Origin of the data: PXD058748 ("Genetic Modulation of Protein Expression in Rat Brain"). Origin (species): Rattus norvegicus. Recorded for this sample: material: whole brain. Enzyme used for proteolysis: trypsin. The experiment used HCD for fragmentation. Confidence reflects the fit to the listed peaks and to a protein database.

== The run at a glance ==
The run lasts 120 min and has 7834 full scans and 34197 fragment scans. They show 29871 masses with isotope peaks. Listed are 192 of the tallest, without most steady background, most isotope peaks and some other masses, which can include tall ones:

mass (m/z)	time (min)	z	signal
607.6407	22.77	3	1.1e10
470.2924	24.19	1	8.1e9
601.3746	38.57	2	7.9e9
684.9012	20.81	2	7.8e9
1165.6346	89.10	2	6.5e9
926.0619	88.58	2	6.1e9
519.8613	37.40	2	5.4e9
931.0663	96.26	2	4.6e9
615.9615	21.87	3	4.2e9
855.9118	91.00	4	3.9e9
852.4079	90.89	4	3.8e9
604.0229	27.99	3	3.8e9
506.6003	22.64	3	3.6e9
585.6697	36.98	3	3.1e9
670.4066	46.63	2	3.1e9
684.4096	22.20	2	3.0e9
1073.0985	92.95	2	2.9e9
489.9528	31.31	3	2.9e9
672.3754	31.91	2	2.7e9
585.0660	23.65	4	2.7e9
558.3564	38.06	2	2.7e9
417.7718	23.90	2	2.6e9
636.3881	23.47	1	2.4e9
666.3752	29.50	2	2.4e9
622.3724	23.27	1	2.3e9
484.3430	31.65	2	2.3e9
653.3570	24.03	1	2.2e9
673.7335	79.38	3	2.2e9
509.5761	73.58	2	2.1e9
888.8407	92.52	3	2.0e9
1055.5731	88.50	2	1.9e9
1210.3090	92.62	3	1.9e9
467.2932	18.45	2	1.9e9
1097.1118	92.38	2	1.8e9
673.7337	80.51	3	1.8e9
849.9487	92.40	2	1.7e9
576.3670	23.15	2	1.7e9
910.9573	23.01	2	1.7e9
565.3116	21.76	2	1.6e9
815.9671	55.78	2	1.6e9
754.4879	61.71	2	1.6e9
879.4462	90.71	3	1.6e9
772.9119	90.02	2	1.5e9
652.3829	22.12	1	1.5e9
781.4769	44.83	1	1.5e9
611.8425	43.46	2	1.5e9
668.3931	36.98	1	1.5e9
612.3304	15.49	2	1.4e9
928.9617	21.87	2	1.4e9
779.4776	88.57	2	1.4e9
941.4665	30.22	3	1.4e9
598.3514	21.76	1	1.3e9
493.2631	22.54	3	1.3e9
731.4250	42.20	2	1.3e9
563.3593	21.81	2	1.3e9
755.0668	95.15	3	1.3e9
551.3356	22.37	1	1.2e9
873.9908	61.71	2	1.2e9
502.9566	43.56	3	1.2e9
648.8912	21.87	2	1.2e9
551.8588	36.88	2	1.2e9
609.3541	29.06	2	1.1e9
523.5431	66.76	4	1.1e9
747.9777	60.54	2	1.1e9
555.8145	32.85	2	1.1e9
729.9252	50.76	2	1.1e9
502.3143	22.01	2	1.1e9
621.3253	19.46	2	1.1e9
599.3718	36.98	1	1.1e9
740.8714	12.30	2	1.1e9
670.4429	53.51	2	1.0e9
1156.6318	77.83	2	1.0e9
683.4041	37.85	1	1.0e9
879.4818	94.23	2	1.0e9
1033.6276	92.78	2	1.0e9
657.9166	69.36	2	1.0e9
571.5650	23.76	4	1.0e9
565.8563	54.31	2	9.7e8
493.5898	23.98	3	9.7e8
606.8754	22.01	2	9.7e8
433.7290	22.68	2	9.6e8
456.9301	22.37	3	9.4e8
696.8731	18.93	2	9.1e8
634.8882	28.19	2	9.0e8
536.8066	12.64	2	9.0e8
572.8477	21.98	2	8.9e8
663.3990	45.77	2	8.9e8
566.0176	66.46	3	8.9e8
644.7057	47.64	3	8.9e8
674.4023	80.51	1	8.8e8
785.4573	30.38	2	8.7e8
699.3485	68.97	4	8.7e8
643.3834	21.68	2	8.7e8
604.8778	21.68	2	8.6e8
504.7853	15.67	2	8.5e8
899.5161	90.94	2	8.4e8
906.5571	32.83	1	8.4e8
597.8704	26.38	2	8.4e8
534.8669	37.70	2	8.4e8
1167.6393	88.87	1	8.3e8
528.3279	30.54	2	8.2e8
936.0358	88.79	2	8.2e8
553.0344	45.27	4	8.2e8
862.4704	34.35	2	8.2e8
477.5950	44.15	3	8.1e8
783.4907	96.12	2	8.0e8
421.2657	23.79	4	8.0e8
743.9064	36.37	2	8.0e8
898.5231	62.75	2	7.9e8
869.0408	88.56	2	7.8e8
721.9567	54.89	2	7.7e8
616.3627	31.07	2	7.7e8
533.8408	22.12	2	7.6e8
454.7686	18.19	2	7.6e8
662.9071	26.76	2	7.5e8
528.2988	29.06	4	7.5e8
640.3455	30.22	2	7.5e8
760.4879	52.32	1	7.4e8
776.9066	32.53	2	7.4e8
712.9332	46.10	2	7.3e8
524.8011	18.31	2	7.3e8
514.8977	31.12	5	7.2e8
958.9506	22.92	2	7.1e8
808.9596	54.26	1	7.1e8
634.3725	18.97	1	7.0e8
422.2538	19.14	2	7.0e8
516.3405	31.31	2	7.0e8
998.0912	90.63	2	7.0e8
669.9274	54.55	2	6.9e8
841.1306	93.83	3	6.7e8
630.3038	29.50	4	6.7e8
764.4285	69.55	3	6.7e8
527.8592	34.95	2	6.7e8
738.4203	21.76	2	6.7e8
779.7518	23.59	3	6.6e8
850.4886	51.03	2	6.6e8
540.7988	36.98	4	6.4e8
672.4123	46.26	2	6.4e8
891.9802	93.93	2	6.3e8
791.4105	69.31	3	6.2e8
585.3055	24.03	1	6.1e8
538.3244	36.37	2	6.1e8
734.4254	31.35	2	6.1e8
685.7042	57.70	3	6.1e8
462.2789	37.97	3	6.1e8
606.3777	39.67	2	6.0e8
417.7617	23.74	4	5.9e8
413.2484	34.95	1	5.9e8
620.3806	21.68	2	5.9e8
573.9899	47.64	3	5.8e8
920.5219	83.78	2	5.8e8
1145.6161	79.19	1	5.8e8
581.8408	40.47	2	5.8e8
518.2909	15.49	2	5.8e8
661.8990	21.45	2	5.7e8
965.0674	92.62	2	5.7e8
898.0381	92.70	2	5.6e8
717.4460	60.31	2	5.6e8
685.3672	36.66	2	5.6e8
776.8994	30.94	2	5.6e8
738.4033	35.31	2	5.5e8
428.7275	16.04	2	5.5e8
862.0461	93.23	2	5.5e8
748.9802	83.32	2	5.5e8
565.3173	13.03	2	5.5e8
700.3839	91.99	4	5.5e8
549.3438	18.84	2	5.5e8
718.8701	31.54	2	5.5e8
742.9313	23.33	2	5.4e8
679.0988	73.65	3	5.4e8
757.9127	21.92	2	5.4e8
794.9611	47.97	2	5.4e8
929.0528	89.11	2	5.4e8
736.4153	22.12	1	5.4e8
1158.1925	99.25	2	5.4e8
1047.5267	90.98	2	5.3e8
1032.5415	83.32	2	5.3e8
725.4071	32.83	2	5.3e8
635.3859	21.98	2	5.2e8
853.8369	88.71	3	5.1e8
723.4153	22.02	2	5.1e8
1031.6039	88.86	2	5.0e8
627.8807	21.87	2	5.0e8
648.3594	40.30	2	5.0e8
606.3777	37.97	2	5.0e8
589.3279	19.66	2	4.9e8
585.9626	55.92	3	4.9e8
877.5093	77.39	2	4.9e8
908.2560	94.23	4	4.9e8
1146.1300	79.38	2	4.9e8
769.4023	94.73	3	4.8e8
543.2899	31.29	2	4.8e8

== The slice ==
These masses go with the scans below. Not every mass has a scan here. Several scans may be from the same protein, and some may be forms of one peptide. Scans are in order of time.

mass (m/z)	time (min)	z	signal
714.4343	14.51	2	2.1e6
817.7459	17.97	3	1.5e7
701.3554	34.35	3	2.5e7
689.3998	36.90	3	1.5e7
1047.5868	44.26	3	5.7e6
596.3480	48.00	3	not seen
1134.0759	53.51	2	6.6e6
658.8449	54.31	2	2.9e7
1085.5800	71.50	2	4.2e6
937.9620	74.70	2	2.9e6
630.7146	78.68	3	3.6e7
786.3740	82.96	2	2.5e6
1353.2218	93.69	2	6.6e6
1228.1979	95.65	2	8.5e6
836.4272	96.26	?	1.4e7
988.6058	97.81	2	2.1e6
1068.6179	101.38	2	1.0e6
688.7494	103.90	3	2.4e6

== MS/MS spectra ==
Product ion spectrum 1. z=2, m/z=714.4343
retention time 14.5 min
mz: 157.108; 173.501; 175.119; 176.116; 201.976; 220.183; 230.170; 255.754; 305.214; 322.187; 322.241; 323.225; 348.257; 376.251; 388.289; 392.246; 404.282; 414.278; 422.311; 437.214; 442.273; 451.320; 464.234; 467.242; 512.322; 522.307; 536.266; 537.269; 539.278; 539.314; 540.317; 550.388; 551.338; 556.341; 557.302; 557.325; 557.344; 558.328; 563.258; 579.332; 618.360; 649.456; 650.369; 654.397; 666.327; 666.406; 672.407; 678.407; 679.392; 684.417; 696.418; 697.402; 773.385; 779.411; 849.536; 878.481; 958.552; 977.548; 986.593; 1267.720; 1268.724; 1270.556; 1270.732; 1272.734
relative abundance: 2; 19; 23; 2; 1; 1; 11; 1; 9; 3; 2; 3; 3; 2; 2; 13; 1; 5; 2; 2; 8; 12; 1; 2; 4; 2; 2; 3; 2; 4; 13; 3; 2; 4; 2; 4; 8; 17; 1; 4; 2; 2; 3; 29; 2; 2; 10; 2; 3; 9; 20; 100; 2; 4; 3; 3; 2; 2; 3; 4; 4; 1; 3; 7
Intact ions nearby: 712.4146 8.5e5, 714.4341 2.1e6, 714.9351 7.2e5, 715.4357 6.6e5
Top hit: (+304.21)-HHAEVVK(+304.21), 90%
Peak labels:
  451.32 y1+
  550.39 y2+
  649.46 y3+
  849.54 y5+
  986.59 y6+
  442.27 b1+
  579.33 b2+
  650.37 b3+
  779.41 b4+
  878.48 b5+
  977.55 b6+
  414.28 a1+
  551.34 a2+
  305.21 intact tag

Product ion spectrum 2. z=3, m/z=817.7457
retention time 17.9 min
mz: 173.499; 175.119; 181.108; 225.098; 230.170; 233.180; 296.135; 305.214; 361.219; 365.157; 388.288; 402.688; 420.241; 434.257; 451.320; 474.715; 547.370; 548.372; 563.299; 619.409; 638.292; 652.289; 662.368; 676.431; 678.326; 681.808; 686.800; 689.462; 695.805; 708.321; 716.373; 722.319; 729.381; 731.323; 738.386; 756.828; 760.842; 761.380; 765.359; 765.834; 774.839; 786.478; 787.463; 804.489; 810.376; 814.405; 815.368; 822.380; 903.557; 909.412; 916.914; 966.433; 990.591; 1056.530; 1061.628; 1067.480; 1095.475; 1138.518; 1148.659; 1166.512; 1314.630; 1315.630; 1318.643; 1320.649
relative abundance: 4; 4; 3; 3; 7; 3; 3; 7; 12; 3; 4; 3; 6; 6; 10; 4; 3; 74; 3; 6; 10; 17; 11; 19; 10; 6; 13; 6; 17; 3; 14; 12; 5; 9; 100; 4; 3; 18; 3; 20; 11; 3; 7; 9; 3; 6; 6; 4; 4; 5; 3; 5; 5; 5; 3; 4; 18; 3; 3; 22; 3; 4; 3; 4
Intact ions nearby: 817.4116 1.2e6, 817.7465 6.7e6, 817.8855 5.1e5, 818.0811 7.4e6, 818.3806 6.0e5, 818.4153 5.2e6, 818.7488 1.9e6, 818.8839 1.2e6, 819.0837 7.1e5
Top hit: (+304.21)-EEDSGSGEAHSASVQGAPK(+304.21), 99%
Peak labels:
  451.32 y1+
  548.37 y2+
  619.41 y3+
  676.43 y4+
  804.49 y5+
  903.56 y6+
  990.59 y7+
  1061.63 y8+
  1148.66 y9+
  434.26 b1+
  563.30 b2+
  678.33 b3+
  765.36 b4+
  822.38 b5+
  909.41 b6+
  966.43 b7+
  1095.48 b8+
  1166.51 b9+
  652.29 b10++
  695.81 b11++
  731.32 b12++
  774.84 b13++
  916.91 b16++
  787.46 y5-NH3+
  686.80 b11-H2O++
  722.32 b12-H2O++
  765.83 b13-H2O++
  815.37 b14-H2O++
  1067.48 a8+
  1138.52 a9+
  225.10 internal-HS
  296.14 internal-AHS
  305.21 intact tag

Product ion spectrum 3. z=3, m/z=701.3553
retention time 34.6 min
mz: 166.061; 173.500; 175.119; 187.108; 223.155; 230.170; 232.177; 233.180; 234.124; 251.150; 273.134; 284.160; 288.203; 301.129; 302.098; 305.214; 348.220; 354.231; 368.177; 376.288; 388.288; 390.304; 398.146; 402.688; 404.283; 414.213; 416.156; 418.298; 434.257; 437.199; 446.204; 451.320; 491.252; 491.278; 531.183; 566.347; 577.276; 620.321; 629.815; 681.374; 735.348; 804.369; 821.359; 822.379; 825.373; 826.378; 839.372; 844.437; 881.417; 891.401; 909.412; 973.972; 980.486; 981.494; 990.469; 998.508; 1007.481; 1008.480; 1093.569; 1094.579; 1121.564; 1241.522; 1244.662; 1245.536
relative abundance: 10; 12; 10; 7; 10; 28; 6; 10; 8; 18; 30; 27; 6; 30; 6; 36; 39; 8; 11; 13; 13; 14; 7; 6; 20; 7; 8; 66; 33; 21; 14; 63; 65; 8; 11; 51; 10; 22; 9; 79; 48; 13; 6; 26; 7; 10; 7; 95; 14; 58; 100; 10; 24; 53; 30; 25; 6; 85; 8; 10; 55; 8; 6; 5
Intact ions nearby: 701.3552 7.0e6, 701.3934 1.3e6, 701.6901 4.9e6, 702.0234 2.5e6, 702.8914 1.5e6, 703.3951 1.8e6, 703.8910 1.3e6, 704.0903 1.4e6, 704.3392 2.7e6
Top hit: (+304.21)-EGEDSSVIHYDDK(+304.21), 99%
Peak labels:
  451.32 y1+
  566.35 y2+
  681.37 y3+
  844.44 y4+
  981.49 y5+
  491.25 y5++
  1094.58 y6+
  434.26 b1+
  491.28 b2+
  620.32 b3+
  735.35 b4+
  822.38 b5+
  909.41 b6+
  1008.48 b7+
  1121.56 b8+
  629.82 b9++
  826.38 b12++
  414.21 y4-NH3++
  804.37 b5-H2O+
  891.40 b6-H2O+
  990.47 b7-H2O+
  881.42 a6+
  980.49 a7+
  1093.57 a8+
  187.11 internal-SV
  223.16 internal-IH-CO
  251.15 internal-IH
  273.13 internal-HY-CO
  301.13 internal-HY
  302.10 internal-GED
  416.16 internal-HYD
  531.18 internal-HYDD
  305.21 intact tag

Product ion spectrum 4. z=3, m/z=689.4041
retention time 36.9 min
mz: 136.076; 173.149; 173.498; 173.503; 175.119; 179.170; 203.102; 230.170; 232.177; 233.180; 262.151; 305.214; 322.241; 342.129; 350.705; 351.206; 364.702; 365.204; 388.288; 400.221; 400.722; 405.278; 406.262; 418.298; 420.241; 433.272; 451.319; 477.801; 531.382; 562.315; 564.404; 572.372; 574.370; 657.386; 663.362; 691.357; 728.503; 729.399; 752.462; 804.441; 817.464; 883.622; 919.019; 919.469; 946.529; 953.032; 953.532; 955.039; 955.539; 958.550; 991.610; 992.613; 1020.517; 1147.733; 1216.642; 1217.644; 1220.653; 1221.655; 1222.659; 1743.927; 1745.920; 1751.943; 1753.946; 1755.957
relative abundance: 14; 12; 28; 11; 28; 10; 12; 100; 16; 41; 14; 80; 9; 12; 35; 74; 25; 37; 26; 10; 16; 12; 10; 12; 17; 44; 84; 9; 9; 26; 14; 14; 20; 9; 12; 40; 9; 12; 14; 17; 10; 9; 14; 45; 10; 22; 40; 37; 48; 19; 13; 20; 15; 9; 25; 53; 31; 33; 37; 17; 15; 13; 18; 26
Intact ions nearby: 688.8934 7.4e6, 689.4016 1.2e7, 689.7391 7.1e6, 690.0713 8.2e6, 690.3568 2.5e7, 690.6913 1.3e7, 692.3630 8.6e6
Top hit: (+304.21)-QEEIDTYK(+304.21)K(+304.21), 99%
Peak labels:
  451.32 y1+
  883.62 y2+
  1147.73 y4+
  574.37 y4++
  817.46 y8++
  433.27 b1+
  562.32 b2+
  691.36 b3+
  804.44 b4+
  919.47 b5+
  1020.52 b6+
  405.28 a1+
  663.36 a3+
  136.08 immonium Y
  305.21 intact tag

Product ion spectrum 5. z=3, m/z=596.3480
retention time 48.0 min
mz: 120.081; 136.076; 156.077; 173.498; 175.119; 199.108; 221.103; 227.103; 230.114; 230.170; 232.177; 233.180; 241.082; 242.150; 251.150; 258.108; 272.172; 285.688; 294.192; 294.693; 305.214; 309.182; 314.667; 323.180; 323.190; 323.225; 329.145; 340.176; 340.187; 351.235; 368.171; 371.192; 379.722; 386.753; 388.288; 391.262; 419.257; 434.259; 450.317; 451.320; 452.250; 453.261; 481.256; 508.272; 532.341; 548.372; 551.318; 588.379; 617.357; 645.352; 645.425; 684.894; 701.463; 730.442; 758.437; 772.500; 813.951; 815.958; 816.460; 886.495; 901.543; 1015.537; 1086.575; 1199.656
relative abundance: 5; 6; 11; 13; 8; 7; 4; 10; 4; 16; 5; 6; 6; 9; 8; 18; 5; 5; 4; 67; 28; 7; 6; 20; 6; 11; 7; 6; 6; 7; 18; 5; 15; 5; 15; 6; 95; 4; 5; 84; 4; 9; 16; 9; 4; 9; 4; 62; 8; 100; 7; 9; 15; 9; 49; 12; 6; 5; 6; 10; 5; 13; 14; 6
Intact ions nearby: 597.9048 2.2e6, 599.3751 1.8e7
Top hit: (+304.21)-NPEIQEALHK(+304.21), 99%
Peak labels:
  451.32 y1+
  588.38 y2+
  294.69 y2++
  701.46 y3+
  351.24 y3++
  772.50 y4+
  386.75 y4++
  901.54 y5+
  684.89 y9++
  419.26 b1+
  645.35 b3+
  758.44 b4+
  886.50 b5+
  1015.54 b6+
  1086.58 b7+
  1199.66 b8+
  391.26 a1+
  617.36 a3+
  730.44 a4+
  199.11 internal-PE-CO
  227.10 internal-PE
  230.11 internal-QE-CO
  242.15 internal-IQ
  251.15 internal-LH
  258.11 internal-QE
  329.15 internal-QEA
  340.19 internal-PEI
  371.19 internal-EIQ
  305.21 intact tag

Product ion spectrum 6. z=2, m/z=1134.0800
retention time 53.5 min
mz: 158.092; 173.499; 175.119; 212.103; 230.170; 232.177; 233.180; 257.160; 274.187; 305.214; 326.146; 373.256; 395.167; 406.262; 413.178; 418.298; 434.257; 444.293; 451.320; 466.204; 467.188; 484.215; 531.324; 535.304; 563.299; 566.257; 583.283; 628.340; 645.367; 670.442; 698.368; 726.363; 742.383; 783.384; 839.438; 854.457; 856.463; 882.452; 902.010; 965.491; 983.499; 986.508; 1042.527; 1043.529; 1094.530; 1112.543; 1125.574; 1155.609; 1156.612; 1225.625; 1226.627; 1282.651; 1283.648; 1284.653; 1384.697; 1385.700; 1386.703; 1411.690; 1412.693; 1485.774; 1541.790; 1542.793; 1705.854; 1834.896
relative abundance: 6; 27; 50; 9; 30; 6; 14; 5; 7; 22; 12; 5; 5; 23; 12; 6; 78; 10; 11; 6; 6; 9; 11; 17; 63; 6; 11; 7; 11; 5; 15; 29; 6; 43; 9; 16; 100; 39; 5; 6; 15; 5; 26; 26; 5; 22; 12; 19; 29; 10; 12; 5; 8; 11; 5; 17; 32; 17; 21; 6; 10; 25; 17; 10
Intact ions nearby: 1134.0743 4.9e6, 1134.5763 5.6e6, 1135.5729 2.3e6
Top hit: (+304.21)-EEYGVTELGEPNNSAVVR, 99%
Peak labels:
  175.12 y1+
  274.19 y2+
  373.26 y3+
  444.29 y4+
  531.32 y5+
  645.37 y6+
  856.46 y8+
  1042.53 y10+
  1155.61 y11+
  1284.65 y12+
  1385.70 y13+
  1541.79 y15+
  434.26 b1+
  563.30 b2+
  726.36 b3+
  783.38 b4+
  882.45 b5+
  983.50 b6+
  1112.54 b7+
  1225.63 b8+
  1282.65 b9+
  1411.69 b10+
  158.09 y1-NH3+
  257.16 y2-NH3+
  628.34 y6-NH3+
  742.38 y7-NH3+
  839.44 y8-NH3+
  965.49 b6-H2O+
  1094.53 b7-H2O+
  406.26 a1+
  535.30 a2+
  698.37 a3+
  854.46 a5+
  212.10 internal-PN
  326.15 internal-PNN
  413.18 internal-PNNS
  484.22 internal-PNNSA
  583.28 internal-PNNSAV
  305.21 intact tag
  1043.53 y10+ isotope
  1226.63 b8+ isotope
  1412.69 b10+ isotope

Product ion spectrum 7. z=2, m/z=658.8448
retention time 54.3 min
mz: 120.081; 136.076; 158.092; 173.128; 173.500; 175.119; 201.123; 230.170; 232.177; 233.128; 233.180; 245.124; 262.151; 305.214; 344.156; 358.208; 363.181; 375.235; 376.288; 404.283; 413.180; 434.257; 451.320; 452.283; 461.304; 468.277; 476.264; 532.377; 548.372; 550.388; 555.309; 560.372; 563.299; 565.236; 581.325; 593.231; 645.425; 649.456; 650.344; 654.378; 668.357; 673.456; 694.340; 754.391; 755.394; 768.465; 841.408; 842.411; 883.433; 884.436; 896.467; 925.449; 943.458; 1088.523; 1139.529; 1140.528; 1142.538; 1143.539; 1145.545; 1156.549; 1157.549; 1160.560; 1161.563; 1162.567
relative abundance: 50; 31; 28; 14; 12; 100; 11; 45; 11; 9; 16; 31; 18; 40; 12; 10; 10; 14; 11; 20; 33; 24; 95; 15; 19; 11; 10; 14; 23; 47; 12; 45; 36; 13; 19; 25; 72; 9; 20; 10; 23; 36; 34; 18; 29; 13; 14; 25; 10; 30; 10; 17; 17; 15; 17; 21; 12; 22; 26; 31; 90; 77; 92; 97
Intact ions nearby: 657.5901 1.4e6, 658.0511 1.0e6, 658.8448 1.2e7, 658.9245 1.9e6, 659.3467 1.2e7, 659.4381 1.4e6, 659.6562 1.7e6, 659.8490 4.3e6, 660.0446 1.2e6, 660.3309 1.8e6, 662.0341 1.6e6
Top hit: (+304.21)-EEMFTLSR, 99%
Peak labels:
  175.12 y1+
  262.15 y2+
  375.24 y3+
  754.39 y6+
  883.43 y7+
  434.26 b1+
  563.30 b2+
  694.34 b3+
  841.41 b4+
  158.09 y1-NH3+
  245.12 y2-NH3+
  358.21 y3-NH3+
  120.08 immonium F
  305.21 intact tag

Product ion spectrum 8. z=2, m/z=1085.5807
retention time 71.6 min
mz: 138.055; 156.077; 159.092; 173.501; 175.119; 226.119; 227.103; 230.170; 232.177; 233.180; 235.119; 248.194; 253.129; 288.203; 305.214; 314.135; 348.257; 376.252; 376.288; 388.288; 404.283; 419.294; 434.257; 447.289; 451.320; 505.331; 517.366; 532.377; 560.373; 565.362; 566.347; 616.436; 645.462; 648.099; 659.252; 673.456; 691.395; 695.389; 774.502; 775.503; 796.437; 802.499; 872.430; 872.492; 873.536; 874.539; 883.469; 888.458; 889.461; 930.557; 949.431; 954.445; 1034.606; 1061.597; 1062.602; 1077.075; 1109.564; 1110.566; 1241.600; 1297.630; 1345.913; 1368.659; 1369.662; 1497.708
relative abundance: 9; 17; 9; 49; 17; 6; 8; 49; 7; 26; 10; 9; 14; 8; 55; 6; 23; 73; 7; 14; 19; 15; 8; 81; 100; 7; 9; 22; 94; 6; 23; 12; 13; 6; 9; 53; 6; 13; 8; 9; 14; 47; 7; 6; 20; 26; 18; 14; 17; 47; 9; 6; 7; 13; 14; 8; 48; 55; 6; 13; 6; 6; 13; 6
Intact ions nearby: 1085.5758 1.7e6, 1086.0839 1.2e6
Top hit: (+304.21)-AALLEAGMPESTEDK(+304.21), 99%
Peak labels:
  451.32 y1+
  566.35 y2+
  695.39 y3+
  796.44 y4+
  883.47 y5+
  1109.56 y7+
  1297.63 y9+
  1368.66 y10+
  1497.71 y11+
  376.25 b1+
  447.29 b2+
  560.37 b3+
  673.46 b4+
  802.50 b5+
  873.54 b6+
  930.56 b7+
  1061.60 b8+
  348.26 a1+
  419.29 a2+
  532.38 a3+
  645.46 a4+
  774.50 a5+
  1077.08 prec-NH3++
  227.10 internal-PE
  314.14 internal-PES
  659.25 internal-PESTED
  305.21 intact tag
  1062.60 b8+ isotope
  1110.57 y7+ isotope

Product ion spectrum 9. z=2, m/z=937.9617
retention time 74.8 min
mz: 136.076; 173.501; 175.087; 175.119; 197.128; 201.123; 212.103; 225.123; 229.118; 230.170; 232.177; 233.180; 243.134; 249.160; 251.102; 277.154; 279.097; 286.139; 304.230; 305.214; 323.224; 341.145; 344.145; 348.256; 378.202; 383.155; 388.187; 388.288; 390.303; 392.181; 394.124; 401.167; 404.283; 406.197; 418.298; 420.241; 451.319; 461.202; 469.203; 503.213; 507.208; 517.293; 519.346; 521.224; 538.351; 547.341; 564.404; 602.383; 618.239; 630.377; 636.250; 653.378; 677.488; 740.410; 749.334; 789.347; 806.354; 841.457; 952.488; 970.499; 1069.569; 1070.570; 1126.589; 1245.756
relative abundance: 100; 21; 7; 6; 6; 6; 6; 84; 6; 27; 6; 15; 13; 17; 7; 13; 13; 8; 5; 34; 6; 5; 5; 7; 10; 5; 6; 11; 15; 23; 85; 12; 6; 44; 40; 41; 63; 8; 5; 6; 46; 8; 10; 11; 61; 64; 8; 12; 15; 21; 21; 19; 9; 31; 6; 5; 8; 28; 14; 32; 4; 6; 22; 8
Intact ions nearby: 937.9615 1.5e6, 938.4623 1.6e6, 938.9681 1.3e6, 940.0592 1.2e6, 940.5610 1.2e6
Top hit: (+42.01)-SLYDDLGVETSDSK(+304.21), 99%
Peak labels:
  451.32 y1+
  538.35 y2+
  653.38 y3+
  740.41 y4+
  841.46 y5+
  970.50 y6+
  1069.57 y7+
  1126.59 y8+
  243.13 b2+
  406.20 b3+
  521.22 b4+
  636.25 b5+
  749.33 b6+
  806.35 b7+
  952.49 y6-H2O+
  225.12 b2-H2O+
  388.19 b3-H2O+
  503.21 b4-H2O+
  618.24 b5-H2O+
  378.20 a3+
  201.12 internal-DL-CO
  229.12 internal-DL
  249.16 internal-LY-CO
  251.10 internal-YD-CO
  277.15 internal-LY
  279.10 internal-YD
  286.14 internal-DLG
  344.15 internal-DDL
  392.18 internal-LYD
  394.12 internal-YDD
  401.17 internal-DDLG
  507.21 internal-LYDD
  136.08 immonium Y
  305.21 intact tag

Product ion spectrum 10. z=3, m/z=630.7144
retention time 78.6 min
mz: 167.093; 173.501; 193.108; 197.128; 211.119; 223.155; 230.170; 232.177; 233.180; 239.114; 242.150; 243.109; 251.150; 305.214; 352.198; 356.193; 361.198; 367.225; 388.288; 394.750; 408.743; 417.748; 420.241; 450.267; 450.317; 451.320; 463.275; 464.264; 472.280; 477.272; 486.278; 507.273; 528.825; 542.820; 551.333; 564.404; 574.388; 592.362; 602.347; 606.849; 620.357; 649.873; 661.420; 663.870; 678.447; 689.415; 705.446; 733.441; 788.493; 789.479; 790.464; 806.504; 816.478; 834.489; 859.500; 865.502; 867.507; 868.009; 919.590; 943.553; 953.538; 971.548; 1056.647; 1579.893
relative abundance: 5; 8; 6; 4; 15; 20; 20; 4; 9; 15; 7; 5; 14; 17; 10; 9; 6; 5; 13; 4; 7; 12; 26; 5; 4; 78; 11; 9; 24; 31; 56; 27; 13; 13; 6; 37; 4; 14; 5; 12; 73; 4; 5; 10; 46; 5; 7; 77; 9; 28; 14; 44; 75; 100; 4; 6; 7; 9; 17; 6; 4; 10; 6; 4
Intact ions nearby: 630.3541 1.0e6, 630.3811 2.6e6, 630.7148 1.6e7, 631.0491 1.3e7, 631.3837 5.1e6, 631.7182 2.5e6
Top hit: (+304.21)-DSLLTHIQNLK(+304.21), 99%
Peak labels:
  451.32 y1+
  564.40 y2+
  678.45 y3+
  806.50 y4+
  919.59 y5+
  1056.65 y6+
  528.83 y6++
  420.24 b1+
  507.27 b2+
  620.36 b3+
  733.44 b4+
  834.49 b5+
  971.55 b6+
  486.28 b6++
  542.82 b7++
  606.85 b8++
  663.87 b9++
  661.42 y3-NH3+
  788.49 y4-H2O+
  789.48 y4-NH3+
  602.35 b3-H2O+
  816.48 b5-H2O+
  953.54 b6-H2O+
  477.27 b6-H2O++
  592.36 a3+
  705.45 a4+
  943.55 a6+
  211.12 internal-TH-CO
  223.16 internal-HI-CO
  239.11 internal-TH
  242.15 internal-IQ
  243.11 internal-QN
  251.15 internal-HI
  352.20 internal-LTH
  356.19 internal-IQN
  305.21 intact tag

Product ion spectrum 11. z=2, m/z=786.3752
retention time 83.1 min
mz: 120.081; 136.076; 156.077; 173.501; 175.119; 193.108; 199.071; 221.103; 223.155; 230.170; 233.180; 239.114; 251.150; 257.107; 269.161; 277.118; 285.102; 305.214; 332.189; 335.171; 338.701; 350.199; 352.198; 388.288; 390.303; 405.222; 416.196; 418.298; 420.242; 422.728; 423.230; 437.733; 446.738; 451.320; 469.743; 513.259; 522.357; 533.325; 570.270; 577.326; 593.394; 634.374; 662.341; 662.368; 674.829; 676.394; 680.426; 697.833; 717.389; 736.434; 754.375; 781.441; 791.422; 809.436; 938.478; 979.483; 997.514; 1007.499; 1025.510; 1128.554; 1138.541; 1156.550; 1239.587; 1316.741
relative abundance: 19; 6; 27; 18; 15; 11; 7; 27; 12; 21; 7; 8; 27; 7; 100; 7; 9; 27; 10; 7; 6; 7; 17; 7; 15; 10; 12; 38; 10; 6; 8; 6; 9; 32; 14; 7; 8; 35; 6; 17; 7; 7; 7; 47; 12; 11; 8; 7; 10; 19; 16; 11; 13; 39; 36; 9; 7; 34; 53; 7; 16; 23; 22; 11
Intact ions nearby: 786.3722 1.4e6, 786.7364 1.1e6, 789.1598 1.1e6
Top hit: (+304.21)-IDEFESMM(+15.99)HL, 99%
Peak labels:
  269.16 y2+
  416.20 y3+
  418.30 b1+
  533.33 b2+
  662.37 b3+
  809.44 b4+
  938.48 b5+
  1025.51 b6+
  1156.55 b7+
  251.15 y2-H2O+
  352.20 y3-CH4SO+
  570.27 y5-CH4SO+
  791.42 b4-H2O+
  1007.50 b6-H2O+
  1138.54 b7-H2O+
  1239.59 b8-CH4SO+
  390.30 a1+
  634.37 a3+
  781.44 a4+
  997.51 a6+
  1128.55 a7+
  754.38 prec-CH4SO++
  257.11 internal-M(+15.99)H-CO
  277.12 internal-EF
  285.10 internal-M(+15.99)H
  120.08 immonium F
  305.21 intact tag

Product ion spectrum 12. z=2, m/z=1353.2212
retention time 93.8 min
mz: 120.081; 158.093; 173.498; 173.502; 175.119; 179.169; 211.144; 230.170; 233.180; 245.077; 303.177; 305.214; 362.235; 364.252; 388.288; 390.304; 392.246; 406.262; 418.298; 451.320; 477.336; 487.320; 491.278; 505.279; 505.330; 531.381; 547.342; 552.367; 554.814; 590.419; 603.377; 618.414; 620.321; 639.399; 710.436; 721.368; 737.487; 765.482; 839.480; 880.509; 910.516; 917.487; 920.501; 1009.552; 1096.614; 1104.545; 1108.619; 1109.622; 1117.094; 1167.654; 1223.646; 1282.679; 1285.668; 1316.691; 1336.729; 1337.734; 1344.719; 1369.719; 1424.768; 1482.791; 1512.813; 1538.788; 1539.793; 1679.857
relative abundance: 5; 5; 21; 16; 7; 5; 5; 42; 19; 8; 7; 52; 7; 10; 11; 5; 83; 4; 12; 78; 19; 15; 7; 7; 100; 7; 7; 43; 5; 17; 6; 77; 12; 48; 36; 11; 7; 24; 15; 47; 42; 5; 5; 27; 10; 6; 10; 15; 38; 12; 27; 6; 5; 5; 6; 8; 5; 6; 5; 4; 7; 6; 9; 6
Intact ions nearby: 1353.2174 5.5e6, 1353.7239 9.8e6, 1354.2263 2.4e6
Top hit: (+304.21)-SLIFDEVDLSDASVAEASTK(+304.21), 99%
Peak labels:
  451.32 y1+
  552.37 y2+
  639.40 y3+
  710.44 y4+
  839.48 y5+
  910.52 y6+
  1096.61 y8+
  1167.65 y9+
  1282.68 y10+
  1369.72 y11+
  1482.79 y12+
  392.25 b1+
  505.33 b2+
  618.41 b3+
  765.48 b4+
  880.51 b5+
  1009.55 b6+
  1108.62 b7+
  1223.65 b8+
  1336.73 b9+
  1538.79 b11+
  1679.86 y14-NH3+
  487.32 b2-H2O+
  364.25 a1+
  477.34 a2+
  590.42 a3+
  737.49 a4+
  1344.72 prec-NH3++
  245.08 internal-DE
  120.08 immonium F
  305.21 intact tag
  1337.73 b9+ isotope
  1539.79 b11+ isotope

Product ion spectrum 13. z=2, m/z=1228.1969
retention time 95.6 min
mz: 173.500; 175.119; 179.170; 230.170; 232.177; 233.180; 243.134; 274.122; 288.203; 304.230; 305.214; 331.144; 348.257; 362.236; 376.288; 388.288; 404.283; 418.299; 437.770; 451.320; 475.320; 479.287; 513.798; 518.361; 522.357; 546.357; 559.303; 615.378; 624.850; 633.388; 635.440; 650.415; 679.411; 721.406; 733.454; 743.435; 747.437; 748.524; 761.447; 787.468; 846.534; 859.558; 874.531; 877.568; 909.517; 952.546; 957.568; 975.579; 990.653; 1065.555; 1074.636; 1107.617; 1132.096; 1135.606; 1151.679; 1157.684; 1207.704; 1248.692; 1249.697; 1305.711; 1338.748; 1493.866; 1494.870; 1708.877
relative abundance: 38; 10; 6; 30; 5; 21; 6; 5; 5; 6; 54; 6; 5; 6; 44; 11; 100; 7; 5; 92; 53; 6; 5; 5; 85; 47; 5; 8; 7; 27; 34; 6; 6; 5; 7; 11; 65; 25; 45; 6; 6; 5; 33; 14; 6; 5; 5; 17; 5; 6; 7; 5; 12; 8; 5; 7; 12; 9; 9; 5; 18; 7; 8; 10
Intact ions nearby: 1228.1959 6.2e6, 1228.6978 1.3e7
Top hit: (+304.21)-VAASQLTC(+57.02)LGC(+57.02)LELIAK(+304.21), 99%
Peak labels:
  451.32 y1+
  522.36 y2+
  635.44 y3+
  748.52 y4+
  877.57 y5+
  990.65 y6+
  1207.70 y8+
  404.28 b1+
  475.32 b2+
  546.36 b3+
  633.39 b4+
  761.45 b5+
  874.53 b6+
  975.58 b7+
  1135.61 b8+
  1248.69 b9+
  1305.71 b10+
  859.56 y5-H2O+
  615.38 b4-H2O+
  743.44 b5-H2O+
  957.57 b7-H2O+
  376.29 a1+
  518.36 a3+
  733.45 a5+
  846.53 a6+
  1107.62 a8+
  243.13 internal-LE
  274.12 internal-C(+57.02)L
  331.14 internal-C(+57.02)LG
  305.21 intact tag
  1249.70 b9+ isotope

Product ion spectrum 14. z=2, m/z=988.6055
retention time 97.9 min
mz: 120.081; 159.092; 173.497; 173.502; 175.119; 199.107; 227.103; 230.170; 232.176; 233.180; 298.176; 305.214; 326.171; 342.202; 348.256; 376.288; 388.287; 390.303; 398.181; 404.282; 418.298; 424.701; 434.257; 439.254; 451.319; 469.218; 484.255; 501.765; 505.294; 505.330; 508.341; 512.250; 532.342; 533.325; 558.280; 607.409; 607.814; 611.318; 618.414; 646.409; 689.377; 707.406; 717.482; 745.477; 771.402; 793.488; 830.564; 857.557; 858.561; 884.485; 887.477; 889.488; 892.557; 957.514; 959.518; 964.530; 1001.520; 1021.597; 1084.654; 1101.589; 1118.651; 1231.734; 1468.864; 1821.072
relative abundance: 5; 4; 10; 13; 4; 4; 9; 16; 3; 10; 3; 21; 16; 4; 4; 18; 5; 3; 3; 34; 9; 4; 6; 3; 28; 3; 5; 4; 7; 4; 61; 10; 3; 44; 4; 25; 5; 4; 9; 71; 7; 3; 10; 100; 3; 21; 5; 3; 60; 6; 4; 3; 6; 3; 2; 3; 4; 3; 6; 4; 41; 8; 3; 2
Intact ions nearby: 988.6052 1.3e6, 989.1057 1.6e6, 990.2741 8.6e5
Top hit: (+304.21)-VELVIPEVWVGK(+304.21), 99%
Peak labels:
  451.32 y1+
  508.34 y2+
  607.41 y3+
  793.49 y4+
  892.56 y5+
  1021.60 y6+
  1118.65 y7+
  1231.73 y8+
  404.28 b1+
  533.33 b2+
  646.41 b3+
  745.48 b4+
  858.56 b5+
  1084.65 b7+
  1468.86 b10+
  376.29 a1+
  505.33 a2+
  618.41 a3+
  717.48 a4+
  830.56 a5+
  199.11 internal-PE-CO
  227.10 internal-PE
  326.17 internal-PEV
  342.20 internal-ELV
  439.25 internal-VIPE
  512.25 internal-PEVW
  611.32 internal-PEVWV
  159.09 immonium W
  305.21 intact tag

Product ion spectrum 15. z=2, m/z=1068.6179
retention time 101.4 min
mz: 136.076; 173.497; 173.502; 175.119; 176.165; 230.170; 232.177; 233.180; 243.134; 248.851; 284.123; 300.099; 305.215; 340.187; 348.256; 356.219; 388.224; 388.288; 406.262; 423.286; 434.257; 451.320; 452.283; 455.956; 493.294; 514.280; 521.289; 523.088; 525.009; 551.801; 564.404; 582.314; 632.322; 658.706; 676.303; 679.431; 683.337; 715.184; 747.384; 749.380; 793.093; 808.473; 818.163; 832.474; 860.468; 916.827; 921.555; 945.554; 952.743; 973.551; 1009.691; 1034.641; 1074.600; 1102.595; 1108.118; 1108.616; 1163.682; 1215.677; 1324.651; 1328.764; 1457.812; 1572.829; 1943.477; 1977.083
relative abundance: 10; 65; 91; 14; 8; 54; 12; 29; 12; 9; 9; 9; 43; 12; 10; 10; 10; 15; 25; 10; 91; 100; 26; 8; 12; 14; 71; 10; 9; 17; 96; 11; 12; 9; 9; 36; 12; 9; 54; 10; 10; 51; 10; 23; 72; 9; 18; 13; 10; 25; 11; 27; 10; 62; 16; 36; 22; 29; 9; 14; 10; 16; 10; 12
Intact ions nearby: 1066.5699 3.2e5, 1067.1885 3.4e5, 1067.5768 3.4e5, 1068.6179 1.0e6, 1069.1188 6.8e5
Top hit: (+304.21)-ESPELLELIEDLK(+304.21), 99%
Peak labels:
  451.32 y1+
  564.40 y2+
  679.43 y3+
  808.47 y4+
  921.56 y5+
  1034.64 y6+
  1163.68 y7+
  434.26 b1+
  521.29 b2+
  747.38 b4+
  860.47 b5+
  973.55 b6+
  1102.60 b7+
  1215.68 b8+
  1328.76 b9+
  1457.81 b10+
  1572.83 b11+
  406.26 a1+
  493.29 a2+
  832.47 a5+
  945.55 a6+
  1074.60 a7+
  243.13 internal-EL
  340.19 internal-PEL
  356.22 internal-ELL
  582.31 internal-PELLE
  305.22 intact tag

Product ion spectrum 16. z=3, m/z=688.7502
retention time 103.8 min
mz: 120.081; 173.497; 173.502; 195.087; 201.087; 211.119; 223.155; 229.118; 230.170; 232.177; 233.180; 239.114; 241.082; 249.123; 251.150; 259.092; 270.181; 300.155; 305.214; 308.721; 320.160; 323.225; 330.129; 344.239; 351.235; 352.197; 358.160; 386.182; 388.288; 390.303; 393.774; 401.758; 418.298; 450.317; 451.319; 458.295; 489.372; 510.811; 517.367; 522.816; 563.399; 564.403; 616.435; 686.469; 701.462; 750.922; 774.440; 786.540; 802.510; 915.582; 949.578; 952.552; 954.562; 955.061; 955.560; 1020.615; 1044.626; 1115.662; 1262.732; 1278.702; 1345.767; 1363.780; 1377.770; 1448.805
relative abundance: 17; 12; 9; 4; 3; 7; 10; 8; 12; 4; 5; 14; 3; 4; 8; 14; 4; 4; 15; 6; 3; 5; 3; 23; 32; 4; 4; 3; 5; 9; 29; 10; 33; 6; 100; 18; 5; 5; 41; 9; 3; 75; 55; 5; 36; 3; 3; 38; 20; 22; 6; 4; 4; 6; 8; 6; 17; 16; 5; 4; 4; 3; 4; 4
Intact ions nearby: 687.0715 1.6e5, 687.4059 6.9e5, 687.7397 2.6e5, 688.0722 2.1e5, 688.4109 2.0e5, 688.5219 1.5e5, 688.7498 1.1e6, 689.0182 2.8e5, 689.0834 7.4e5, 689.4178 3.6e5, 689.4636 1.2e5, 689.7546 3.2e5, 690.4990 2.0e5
Top hit: (+304.21)-LVVAVEEAFTHIK(+304.21), 99%
Peak labels:
  451.32 y1+
  564.40 y2+
  701.46 y3+
  351.24 y3++
  802.51 y4+
  401.76 y4++
  949.58 y5+
  1020.62 y6+
  510.81 y6++
  1278.70 y8+
  1377.77 y9+
  1448.81 y10+
  774.44 y11++
  418.30 b1+
  517.37 b2+
  616.44 b3+
  786.54 b5+
  915.58 b6+
  1044.63 b7+
  1115.66 b8+
  1262.73 b9+
  1363.78 b10+
  750.92 b11++
  1345.77 b10-H2O+
  390.30 a1+
  489.37 a2+
  201.09 internal-EA
  211.12 internal-TH-CO
  223.16 internal-HI-CO
  229.12 internal-VE
  239.11 internal-TH
  241.08 internal-EE-H2O
  249.12 internal-FT
  251.15 internal-HI
  259.09 internal-EE
  270.18 internal-VVA
  300.16 internal-AVE
  320.16 internal-AFT
  330.13 internal-EEA
  352.20 internal-THI
  358.16 internal-VEE
  386.18 internal-FTH
  120.08 immonium F
  305.21 intact tag

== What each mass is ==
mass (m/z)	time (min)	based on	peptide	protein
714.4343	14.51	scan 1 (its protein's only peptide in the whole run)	(+304.21)-HHAEVVK(+304.21)	Mrpl21 (rests on one peptide)
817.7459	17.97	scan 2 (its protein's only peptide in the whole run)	(+304.21)-EEDSGSGEAHSASVQGAPK(+304.21)	Washc1 (rests on one peptide)
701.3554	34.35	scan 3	(+304.21)-EGEDSSVIHYDDK(+304.21)	Chd4
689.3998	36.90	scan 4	(+304.21)-QEEIDTYK(+304.21)K(+304.21)	Erc1
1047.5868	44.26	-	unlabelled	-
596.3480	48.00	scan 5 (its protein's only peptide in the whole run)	(+304.21)-NPEIQEALHK(+304.21)	Cyp27a1 (rests on one peptide)
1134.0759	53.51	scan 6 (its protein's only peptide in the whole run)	(+304.21)-EEYGVTELGEPNNSAVVR	Ifitm2 (rests on one peptide)
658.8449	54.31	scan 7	(+304.21)-EEMFTLSR	Myh14
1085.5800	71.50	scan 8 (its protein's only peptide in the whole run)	(+304.21)-AALLEAGMPESTEDK(+304.21)	Ube2o (rests on one peptide)
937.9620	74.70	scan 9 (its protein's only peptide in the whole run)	(+42.01)-SLYDDLGVETSDSK(+304.21)	Rbm17 (rests on one peptide)
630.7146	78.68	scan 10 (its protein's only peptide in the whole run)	(+304.21)-DSLLTHIQNLK(+304.21)	Tnpo3 (rests on one peptide)
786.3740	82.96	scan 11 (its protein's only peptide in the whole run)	(+304.21)-IDEFESMM(+15.99)HL	Ermn (rests on one peptide)
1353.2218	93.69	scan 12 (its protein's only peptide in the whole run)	(+304.21)-SLIFDEVDLSDASVAEASTK(+304.21)	Dgkh (rests on one peptide)
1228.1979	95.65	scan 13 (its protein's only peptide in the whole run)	(+304.21)-VAASQLTC(+57.02)LGC(+57.02)LELIAK(+304.21)	Ogt (rests on one peptide)
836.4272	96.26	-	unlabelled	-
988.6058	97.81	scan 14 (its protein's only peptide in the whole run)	(+304.21)-VELVIPEVWVGK(+304.21)	Man2c1 (rests on one peptide)
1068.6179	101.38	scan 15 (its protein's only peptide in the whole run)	(+304.21)-ESPELLELIEDLK(+304.21)	Utp3 (rests on one peptide)
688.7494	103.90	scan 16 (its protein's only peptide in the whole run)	(+304.21)-LVVAVEEAFTHIK(+304.21)	Vangl2 (rests on one peptide)